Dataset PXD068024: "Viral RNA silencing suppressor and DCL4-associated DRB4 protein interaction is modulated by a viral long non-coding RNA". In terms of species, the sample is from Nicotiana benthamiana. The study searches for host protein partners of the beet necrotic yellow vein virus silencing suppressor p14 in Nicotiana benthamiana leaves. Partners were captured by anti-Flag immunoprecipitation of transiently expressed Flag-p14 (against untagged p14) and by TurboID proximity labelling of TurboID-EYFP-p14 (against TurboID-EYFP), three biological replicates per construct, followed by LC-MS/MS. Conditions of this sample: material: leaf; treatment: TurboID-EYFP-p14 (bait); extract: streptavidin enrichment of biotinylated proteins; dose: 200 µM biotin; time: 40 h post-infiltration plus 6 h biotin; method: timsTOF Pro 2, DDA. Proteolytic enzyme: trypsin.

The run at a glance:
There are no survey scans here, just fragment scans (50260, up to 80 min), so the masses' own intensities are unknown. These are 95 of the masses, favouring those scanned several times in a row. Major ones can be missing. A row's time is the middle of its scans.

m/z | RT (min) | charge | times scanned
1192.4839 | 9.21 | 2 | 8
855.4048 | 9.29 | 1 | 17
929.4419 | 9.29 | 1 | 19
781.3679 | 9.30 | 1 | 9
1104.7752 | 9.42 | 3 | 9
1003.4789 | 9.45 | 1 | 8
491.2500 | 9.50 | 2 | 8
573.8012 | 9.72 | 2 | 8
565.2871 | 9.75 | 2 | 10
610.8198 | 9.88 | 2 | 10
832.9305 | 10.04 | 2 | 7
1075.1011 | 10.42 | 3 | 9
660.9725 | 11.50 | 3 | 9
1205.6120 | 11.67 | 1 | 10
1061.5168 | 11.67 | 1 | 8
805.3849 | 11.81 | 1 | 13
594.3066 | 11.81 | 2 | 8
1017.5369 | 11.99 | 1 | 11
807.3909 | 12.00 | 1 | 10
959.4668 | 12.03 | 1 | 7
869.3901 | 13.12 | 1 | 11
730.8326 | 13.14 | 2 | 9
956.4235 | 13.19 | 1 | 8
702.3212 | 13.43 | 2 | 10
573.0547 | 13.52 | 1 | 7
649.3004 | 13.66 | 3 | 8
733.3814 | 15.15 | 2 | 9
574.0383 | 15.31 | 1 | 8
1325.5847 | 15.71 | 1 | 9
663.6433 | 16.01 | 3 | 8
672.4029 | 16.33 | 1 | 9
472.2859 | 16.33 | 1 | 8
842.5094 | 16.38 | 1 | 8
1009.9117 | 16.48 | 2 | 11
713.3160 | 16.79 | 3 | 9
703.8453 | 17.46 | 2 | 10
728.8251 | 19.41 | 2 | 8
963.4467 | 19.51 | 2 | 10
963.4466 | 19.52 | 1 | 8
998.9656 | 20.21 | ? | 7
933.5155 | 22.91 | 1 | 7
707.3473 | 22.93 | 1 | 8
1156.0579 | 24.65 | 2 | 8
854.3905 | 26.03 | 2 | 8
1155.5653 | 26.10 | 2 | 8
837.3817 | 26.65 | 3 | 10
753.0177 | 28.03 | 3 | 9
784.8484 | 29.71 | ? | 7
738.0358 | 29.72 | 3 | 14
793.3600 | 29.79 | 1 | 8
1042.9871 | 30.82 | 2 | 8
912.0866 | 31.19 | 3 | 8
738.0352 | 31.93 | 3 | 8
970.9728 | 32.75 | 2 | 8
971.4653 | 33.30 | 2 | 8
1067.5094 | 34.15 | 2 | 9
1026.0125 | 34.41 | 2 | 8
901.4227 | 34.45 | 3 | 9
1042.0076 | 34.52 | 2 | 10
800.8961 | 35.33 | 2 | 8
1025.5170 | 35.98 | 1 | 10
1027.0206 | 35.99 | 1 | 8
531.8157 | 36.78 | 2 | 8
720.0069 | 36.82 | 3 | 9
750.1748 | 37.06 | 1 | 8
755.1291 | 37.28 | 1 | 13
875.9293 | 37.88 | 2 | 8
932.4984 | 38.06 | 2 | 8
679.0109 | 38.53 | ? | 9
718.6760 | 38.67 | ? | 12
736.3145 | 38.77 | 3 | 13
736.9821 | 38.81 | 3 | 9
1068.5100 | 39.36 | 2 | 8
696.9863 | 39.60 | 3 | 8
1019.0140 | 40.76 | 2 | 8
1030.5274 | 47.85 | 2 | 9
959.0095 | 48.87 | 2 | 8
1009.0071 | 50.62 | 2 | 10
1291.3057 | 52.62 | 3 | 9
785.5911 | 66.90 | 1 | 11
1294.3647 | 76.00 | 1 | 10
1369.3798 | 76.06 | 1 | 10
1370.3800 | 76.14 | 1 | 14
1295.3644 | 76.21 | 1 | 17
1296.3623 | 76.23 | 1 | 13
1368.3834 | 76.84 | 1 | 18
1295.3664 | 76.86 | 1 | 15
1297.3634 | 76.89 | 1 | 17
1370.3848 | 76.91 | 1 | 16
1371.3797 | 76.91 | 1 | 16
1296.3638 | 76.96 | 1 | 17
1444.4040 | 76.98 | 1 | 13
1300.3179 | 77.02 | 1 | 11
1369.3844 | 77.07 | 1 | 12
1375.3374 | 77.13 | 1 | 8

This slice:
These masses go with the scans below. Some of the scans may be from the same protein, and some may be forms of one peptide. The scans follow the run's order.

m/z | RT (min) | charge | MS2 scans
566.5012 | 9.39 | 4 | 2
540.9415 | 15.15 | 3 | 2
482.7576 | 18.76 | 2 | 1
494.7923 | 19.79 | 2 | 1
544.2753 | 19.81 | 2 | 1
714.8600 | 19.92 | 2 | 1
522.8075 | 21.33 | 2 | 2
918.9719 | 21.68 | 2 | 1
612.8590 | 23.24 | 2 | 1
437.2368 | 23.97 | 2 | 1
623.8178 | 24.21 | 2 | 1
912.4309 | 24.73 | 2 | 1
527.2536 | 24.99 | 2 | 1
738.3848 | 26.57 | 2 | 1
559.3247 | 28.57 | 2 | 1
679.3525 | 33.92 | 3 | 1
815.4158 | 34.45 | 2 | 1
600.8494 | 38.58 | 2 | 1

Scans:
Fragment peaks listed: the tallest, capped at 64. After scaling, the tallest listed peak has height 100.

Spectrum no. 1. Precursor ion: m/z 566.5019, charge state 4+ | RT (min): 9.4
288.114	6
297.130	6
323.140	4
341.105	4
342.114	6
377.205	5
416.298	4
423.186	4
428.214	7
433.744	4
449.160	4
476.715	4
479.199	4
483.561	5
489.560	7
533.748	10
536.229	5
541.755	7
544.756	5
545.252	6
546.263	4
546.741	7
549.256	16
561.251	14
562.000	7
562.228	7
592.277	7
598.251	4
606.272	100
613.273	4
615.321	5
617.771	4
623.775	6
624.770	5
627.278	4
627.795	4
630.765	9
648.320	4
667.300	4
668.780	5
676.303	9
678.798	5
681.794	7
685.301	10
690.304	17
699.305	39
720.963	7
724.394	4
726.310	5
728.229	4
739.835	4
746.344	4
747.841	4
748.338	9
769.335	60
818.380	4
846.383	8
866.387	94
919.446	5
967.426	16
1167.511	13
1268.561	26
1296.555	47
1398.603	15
What each peak is: [(377.205, "y3 +TEK"), (549.256, "y5 +GD"), (606.272, "y6 +G"), (769.335, "y7 +Y"), (866.387, "y8 +P"), (967.426, "y9 +T"), (846.383, "b7"), (1167.511, "b10 +TYG"), (1296.555, "b11 +E"), (699.305, "b12^2 +T"), (546.741, "b9-18^2"), (690.304, "b12-18^2"), (1268.561, "a11"), (562.000, "p-18^4"), (423.186, "internal TTYG")]
Best match: DKEEDKTTYGETPYGGDTEK
Probability: 0.90

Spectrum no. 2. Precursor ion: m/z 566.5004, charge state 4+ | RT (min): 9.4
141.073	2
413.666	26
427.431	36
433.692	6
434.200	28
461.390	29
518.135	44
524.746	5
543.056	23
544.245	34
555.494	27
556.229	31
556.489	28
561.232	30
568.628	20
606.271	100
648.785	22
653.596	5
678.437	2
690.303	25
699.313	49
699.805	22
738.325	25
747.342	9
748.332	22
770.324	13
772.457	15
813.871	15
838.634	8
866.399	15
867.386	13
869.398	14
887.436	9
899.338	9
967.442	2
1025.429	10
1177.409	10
The same precursor as scan 1 and at about the same time. Recurring here: scan 1's b12^2, y6, y8 and y9.
What each peak is: [(606.271, "y6"), (866.399, "y8 +PY"), (433.692, "y8^2"), (967.442, "y9 +T"), (648.785, "b11^2"), (699.313, "b12^2 +T"), (690.303, "b12-18^2")]
Best match: DKEEDKTTYGETPYGGDTEK
Probability: 0.60
Runners-up: something unlisted (0.40)

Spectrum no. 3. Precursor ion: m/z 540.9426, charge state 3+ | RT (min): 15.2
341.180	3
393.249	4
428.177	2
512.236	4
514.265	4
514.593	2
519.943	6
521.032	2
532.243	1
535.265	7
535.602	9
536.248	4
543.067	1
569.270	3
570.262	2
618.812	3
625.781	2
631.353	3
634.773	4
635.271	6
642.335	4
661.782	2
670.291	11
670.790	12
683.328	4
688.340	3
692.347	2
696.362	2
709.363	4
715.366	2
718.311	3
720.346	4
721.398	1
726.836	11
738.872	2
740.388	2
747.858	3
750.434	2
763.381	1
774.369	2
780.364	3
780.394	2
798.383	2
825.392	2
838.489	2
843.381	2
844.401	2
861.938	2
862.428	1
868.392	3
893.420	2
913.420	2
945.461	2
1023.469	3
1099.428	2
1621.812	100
What each peak is: no ion series assigned
Best match: not identified

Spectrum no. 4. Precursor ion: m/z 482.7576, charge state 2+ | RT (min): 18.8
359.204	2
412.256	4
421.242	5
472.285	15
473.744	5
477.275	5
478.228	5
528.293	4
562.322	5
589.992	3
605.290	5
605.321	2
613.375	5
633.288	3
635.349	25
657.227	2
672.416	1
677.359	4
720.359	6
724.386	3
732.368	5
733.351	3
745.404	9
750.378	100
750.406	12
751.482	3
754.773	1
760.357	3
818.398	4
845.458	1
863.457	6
What each peak is: [(359.204, "y3 +SPR"), (472.285, "y4 +L"), (635.349, "y5 +Y"), (750.378, "y6 +D"), (863.457, "y7 +L"), (732.368, "y6-18"), (733.351, "y6-17"), (845.458, "y7-18"), (473.744, "p-18^2")]
Best match: TLDYLSPR
Probability: 0.99

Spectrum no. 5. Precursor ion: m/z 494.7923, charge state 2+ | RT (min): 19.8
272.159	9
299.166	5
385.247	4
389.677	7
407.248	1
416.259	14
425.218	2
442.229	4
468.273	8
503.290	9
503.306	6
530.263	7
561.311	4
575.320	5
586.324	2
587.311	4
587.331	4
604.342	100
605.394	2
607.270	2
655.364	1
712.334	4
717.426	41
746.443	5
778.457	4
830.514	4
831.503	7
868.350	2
What each peak is: [(416.259, "y4"), (503.290, "y5 +S"), (604.342, "y6 +T"), (717.426, "y7 +I"), (830.514, "y8 +L"), (272.159, "b3 +SAL"), (385.247, "b4 +I"), (586.324, "y6-18"), (587.311, "y6-17"), (407.248, "y8-17^2"), (468.273, "b5-18")]
Best match: SALITSAGLR
Probability: 0.99

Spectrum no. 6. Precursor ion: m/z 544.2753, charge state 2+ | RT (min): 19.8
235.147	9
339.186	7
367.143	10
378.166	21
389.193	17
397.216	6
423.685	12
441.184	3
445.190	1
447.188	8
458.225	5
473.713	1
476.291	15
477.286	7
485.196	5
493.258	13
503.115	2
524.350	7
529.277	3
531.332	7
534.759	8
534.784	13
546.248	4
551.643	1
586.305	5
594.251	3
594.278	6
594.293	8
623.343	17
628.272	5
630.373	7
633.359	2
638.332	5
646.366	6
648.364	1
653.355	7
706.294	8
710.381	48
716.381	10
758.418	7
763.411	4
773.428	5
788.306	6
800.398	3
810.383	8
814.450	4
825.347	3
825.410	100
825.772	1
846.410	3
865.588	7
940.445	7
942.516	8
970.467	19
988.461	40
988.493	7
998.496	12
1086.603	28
What each peak is: [(476.291, "y4"), (623.343, "y5 +F"), (710.381, "y6 +S"), (825.410, "y7 +D"), (988.461, "y8 +Y"), (378.166, "b3 +VYD"), (970.467, "y8-18"), (447.188, "b4-18"), (594.251, "b5-18"), (235.147, "a2")]
Best match: VYDSFTISR
Probability: 0.99

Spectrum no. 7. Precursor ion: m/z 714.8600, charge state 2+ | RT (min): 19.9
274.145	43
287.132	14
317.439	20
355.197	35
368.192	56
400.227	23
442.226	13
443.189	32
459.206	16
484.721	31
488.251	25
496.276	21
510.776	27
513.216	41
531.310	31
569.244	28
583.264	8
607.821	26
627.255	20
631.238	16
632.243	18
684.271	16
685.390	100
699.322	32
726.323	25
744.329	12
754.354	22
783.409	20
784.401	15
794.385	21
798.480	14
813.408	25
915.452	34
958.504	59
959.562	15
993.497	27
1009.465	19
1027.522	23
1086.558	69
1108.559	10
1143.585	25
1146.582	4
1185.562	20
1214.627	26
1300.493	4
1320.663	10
What each peak is: [(531.310, "y5"), (685.390, "y7 +PG"), (798.480, "y8 +L"), (958.504, "y9 +C[+57.0215]"), (1086.558, "y10 +Q"), (1143.585, "y11 +G"), (1214.627, "y12 +A"), (607.821, "y12^2"), (631.238, "b6"), (744.329, "b7 +L"), (1185.562, "b12"), (726.323, "b7-18"), (355.197, "internal LPGS"), (459.206, "internal GQC[+57.0215]L")]
Best match: DVAGQC[+57.0215]LPGSLSPK
Probability: 0.99

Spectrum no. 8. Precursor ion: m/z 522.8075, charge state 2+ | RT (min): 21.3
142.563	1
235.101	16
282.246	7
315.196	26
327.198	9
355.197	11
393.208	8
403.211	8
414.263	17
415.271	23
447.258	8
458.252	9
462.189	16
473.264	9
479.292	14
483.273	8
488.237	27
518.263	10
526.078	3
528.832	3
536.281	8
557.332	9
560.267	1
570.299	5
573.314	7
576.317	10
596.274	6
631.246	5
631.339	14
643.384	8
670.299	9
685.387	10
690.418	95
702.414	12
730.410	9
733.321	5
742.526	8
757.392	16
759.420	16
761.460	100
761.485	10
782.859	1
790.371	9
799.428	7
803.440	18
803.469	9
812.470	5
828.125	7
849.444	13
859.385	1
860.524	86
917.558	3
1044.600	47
What each peak is: [(414.263, "y4"), (690.418, "y6 +YI"), (761.460, "y7 +A"), (860.524, "y8 +V"), (479.292, "y9^2 +P"), (355.197, "b4"), (518.263, "b5 +Y"), (631.339, "b6 +I"), (730.410, "b7 +V"), (702.414, "a7"), (447.258, "internal VAYI"), (643.384, "internal PVAYIV")]
Best match: SPVAYIVPAK
Probability: 0.99

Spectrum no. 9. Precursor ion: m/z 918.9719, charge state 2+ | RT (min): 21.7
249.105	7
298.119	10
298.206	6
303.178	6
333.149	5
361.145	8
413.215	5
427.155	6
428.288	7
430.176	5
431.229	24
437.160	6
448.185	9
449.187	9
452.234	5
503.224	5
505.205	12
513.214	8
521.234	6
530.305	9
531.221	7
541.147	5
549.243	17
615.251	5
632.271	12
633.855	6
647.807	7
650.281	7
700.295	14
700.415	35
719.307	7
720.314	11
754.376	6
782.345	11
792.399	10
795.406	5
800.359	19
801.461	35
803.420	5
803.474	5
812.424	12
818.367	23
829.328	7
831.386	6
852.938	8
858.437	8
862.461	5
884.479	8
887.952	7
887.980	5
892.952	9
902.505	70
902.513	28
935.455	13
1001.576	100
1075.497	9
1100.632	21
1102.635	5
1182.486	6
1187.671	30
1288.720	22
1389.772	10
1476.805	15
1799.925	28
What each peak is: no ion series assigned
Best match: none found

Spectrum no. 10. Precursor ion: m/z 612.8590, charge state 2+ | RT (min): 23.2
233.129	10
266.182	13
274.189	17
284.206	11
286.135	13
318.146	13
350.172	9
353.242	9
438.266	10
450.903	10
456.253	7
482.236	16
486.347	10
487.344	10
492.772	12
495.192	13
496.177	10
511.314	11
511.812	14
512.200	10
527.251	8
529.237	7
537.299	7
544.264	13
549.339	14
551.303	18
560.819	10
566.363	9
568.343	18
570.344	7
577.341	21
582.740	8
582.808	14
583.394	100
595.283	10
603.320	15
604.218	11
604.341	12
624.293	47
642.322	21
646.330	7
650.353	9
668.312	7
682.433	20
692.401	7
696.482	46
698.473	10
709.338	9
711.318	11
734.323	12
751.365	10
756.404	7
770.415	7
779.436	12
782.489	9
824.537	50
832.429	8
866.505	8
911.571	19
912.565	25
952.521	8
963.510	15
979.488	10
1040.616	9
What each peak is: [(274.189, "y2 +VR"), (486.347, "y4 +LV"), (583.394, "y5 +P"), (696.482, "y6 +I"), (824.537, "y7 +Q"), (911.571, "y8 +S"), (577.341, "y10^2 +NQ"), (529.237, "b5"), (642.322, "b6 +I"), (566.363, "y5-17"), (511.314, "y9-18^2"), (511.812, "y9-17^2"), (604.341, "p-17^2")]
Best match: ANQSQIPLVVR
Probability: 0.99

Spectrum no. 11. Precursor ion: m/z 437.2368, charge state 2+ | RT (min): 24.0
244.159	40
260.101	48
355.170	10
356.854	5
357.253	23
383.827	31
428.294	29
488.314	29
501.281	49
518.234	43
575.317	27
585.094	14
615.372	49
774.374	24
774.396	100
What each peak is: [(357.253, "y3 +IPK"), (428.294, "y4 +A"), (774.396, "y6 +C[+57.0215]W")]
Best match: VC[+57.0215]WAIPK
Probability: 0.95

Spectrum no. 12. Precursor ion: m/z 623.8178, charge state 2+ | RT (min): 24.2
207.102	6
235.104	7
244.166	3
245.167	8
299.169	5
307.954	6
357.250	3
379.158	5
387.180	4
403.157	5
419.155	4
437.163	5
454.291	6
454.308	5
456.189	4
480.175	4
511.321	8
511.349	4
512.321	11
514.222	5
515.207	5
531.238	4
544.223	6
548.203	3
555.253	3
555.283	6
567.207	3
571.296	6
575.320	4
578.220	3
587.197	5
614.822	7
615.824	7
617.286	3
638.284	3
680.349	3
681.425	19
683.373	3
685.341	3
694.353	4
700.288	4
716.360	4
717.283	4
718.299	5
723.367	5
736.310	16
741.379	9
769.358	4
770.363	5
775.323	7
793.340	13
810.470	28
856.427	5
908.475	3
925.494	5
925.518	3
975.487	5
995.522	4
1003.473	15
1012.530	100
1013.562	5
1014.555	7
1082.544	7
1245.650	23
What each peak is: [(244.166, "y2 +PK"), (357.250, "y3 +I"), (454.308, "y4 +P"), (511.321, "y5 +G"), (681.425, "y7 +GL"), (810.470, "y8 +E"), (925.494, "y9 +D"), (1012.530, "y10 +S"), (235.104, "b2 +SF"), (437.163, "b4 +SD"), (736.310, "b7 +EGL"), (793.340, "b8 +G"), (1003.473, "b10 +PI"), (908.475, "y9-17"), (995.522, "y10-17"), (571.296, "y11-18^2"), (419.155, "b4-18"), (548.203, "b5-18"), (718.299, "b7-18"), (775.323, "b8-18"), (614.822, "p-18^2")]
Best match: SFSDEGLGPIPK
Probability: 0.99

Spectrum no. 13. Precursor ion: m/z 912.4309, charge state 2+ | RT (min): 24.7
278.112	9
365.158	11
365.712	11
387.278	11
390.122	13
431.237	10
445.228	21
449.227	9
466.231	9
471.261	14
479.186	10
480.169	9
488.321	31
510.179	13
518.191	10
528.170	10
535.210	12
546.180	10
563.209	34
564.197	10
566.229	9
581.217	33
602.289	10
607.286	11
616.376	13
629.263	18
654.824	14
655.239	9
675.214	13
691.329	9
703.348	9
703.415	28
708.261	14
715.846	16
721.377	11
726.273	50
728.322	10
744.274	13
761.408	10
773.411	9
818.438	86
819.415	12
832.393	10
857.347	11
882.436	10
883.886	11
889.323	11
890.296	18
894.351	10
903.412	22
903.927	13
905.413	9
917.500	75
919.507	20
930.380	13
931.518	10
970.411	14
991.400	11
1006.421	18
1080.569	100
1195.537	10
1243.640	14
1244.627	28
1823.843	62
What each peak is: [(387.278, "y3 +VLR"), (488.321, "y4 +T"), (616.376, "y5 +Q"), (703.415, "y6 +S"), (818.438, "y7 +D"), (917.500, "y8 +V"), (1080.569, "y9 +Y"), (1243.640, "y10 +Y"), (480.169, "b4"), (581.217, "b5 +T"), (744.274, "b6 +Y"), (1006.421, "b8 +YV"), (563.209, "b5-18"), (564.197, "b5-17"), (726.273, "b6-18"), (889.323, "b7-18"), (903.412, "p-18^2"), (903.927, "p-17^2"), (1823.843, "p"), (278.112, "internal YN")]
Best match: SYNDTYYVDSQTVLR
Probability: 0.99

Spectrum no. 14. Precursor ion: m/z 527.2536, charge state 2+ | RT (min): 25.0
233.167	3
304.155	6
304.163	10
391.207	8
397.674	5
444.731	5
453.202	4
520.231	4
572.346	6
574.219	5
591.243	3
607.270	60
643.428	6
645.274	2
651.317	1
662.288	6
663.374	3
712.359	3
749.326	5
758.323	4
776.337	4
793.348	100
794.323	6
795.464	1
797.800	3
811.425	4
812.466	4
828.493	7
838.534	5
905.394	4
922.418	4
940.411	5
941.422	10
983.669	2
What each peak is: [(304.163, "y2 +ER"), (520.231, "y4 +TD"), (607.270, "y5 +S"), (793.348, "y6 +W"), (940.411, "y7 +F"), (922.418, "y7-18"), (233.167, "a2")]
Best match: LFWSTDER
Probability: 0.99

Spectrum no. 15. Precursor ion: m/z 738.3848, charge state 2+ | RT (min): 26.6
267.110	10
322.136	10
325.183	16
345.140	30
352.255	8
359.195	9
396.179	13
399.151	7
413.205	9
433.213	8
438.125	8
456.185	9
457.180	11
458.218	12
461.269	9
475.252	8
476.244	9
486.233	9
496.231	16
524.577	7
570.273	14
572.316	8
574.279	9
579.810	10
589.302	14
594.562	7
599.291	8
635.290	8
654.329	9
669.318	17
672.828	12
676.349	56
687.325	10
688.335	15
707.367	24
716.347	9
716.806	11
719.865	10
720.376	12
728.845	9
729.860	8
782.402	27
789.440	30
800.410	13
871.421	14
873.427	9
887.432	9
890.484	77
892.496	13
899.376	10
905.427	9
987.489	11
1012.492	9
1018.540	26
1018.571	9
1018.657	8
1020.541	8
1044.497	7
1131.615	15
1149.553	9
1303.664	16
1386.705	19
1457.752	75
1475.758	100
What each peak is: [(676.349, "y6"), (789.440, "y7 +L"), (890.484, "y8 +T"), (1018.540, "y9 +Q"), (1131.615, "y10 +L"), (1303.664, "y12 +GD"), (345.140, "b4"), (458.218, "b5 +L"), (687.325, "b7 +QT"), (800.410, "b8 +L"), (887.432, "b9 +S"), (1386.705, "y13-18"), (669.318, "b7-18"), (782.402, "b8-18"), (729.860, "p-17^2"), (1475.758, "p")]
Best match: ATGDLQTLSDVDLK
Probability: 0.99

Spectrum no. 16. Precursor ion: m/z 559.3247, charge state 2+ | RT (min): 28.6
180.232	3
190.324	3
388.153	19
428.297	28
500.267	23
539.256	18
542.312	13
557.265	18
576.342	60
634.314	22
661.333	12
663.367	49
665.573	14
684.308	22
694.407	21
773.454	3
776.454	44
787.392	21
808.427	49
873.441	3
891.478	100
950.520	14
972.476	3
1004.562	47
What each peak is: [(576.342, "y6"), (663.367, "y7 +S"), (776.454, "y8 +L"), (891.478, "y9 +D"), (1004.562, "y10 +L"), (542.312, "b5")]
Best match: LLDLSASTLGK
Probability: 0.95

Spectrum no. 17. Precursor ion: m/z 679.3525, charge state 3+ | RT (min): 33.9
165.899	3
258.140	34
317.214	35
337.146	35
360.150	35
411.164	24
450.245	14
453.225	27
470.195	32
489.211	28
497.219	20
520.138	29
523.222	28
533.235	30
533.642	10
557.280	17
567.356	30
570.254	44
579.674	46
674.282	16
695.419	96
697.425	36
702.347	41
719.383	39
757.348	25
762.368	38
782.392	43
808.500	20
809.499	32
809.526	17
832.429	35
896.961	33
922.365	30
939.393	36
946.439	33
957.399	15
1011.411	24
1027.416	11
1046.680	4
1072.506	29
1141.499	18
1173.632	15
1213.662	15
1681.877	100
What each peak is: [(317.214, "y3 +AVK"), (567.356, "y5 +LH"), (695.419, "y7 +GA"), (808.500, "y8 +I"), (719.383, "y14^2"), (1681.877, "y16 +PF"), (957.399, "b8"), (832.429, "y16-18^2"), (896.961, "y17-17^2"), (337.146, "b3-18"), (939.393, "b8-18"), (360.150, "internal PFD")]
Best match: EPQPFDQDSIAIGALHAVK
Probability: 0.90

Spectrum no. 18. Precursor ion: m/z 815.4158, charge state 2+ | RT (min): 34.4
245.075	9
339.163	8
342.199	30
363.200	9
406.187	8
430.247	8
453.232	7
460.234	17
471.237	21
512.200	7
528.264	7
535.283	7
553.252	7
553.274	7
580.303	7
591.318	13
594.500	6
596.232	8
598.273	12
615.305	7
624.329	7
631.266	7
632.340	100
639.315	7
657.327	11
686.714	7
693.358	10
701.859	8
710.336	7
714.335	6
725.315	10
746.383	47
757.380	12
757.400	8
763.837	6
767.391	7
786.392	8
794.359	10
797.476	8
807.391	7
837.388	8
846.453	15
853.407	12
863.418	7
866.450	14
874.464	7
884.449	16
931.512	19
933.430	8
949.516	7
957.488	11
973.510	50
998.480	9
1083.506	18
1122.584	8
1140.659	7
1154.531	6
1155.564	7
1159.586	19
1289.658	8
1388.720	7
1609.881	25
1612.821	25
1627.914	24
What each peak is: [(535.283, "y5"), (632.340, "y6 +P"), (746.383, "y7 +N"), (973.510, "y9 +QV"), (1159.586, "y10 +W"), (580.303, "y10^2"), (342.199, "b3 +ELV"), (471.237, "b4 +E"), (657.327, "b5 +W"), (884.449, "b7 +QV"), (998.480, "b8 +N"), (615.305, "y6-17"), (453.232, "b4-18"), (639.315, "b5-18"), (866.450, "b7-18"), (339.163, "internal PPSG")]
Best match: ELVEWQVNPPSGFK
Probability: 0.90

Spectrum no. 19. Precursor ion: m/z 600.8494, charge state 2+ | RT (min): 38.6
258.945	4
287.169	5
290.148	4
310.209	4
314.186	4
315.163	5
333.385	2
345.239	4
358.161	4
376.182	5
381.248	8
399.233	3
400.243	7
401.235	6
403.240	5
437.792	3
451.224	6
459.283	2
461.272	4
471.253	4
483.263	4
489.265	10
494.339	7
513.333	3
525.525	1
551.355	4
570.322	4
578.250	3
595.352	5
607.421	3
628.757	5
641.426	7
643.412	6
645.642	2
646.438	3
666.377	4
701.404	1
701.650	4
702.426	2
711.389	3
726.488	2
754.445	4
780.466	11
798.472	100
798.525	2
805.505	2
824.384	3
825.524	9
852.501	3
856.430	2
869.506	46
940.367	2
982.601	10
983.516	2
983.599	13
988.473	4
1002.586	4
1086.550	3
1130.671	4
What each peak is: [(376.182, "y4"), (489.265, "y5 +L"), (798.472, "y8 +PVI"), (869.506, "y9 +A"), (982.601, "y10 +L"), (403.240, "b4"), (825.524, "b8"), (314.186, "b3-18"), (381.248, "internal LAPV")]
Best match: AFLAPVILGN[+0.9840]GK
Probability: 0.60
Runners-up: something unlisted (0.40)

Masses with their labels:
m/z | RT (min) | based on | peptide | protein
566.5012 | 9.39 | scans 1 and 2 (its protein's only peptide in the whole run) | DKEEDKTTYGETPYGGDTEK | Stress protein DDR48-like (A0A1U7V0I2) (rests on one peptide)
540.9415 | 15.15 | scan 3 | no label | -
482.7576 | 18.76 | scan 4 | TLDYLSPR | Subtilisin-like protease SBT5.3 (A0A1U7YW89)
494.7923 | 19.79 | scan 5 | SALITSAGLR | Subtilisin-like protease SBT5.3 (A0A1U7YW89)
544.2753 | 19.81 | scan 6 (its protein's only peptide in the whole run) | VYDSFTISR | Purple acid phosphatase (A0A1U7WRU6) (rests on one peptide)
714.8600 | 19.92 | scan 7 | DVAGQC[+57.0215]LPGSLSPK | a variant or close relative of Subtilisin-like protease SBT5.3 (A0A1U7YW89)
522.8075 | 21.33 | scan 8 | SPVAYIVPAK | Subtilisin-like protease SBT5.3 (A0A1U7YW89)
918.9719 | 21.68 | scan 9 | no label | -
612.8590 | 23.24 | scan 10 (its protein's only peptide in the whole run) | ANQSQIPLVVR | Uncharacterized protein At2g39795, mitochondrial (A0A1U7YEI3) (rests on one peptide)
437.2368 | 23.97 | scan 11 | VC[+57.0215]WAIPK | Subtilisin-like protease SBT5.3 (A0A1U7YW89)
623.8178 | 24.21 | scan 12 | SFSDEGLGPIPK | Subtilisin-like protease SBT5.3 (A0A1U7YW89)
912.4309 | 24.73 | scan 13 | SYNDTYYVDSQTVLR | phenylalanine--tRNA ligase (A0A1S4CDK2)
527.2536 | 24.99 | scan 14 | LFWSTDER | phenylalanine--tRNA ligase (A0A1S4CDK2)
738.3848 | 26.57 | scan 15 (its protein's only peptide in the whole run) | ATGDLQTLSDVDLK | RNA-binding protein NOB1 (A0A1U7WKD0) (rests on one peptide)
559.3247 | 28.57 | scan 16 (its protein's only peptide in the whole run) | LLDLSASTLGK | Uncharacterized protein LOC104237132 isoform X1 (A0A1U7XFB6) (rests on one peptide)
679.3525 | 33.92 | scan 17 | EPQPFDQDSIAIGALHAVK | Subtilisin-like protease SBT5.3 (A0A1U7YW89)
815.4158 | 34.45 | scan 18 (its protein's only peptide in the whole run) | ELVEWQVNPPSGFK | E2 ubiquitin-conjugating enzyme (A0A1U7WC69) (rests on one peptide)
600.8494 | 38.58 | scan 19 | AFLAPVILGN[+0.9840]GK (uncertain) | Subtilisin-like protease SBT5.3 (A0A1U7YW89), if the peptide is right

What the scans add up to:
- Scans 4, 5, 7, 8, 11, 12 and 17: 7 peptides of Subtilisin-like protease SBT5.3 (LOC104248828, A0A1U7YW89, Nicotiana sylvestris) or of its close relatives. Scan 19 may belong here too.
- Scans 13 and 14: 2 peptides of phenylalanine--tRNA ligase (LOC107817853, A0A1S4CDK2, Nicotiana tabacum). These scans cover residues 141-155 and 309-316 of its 424 residues.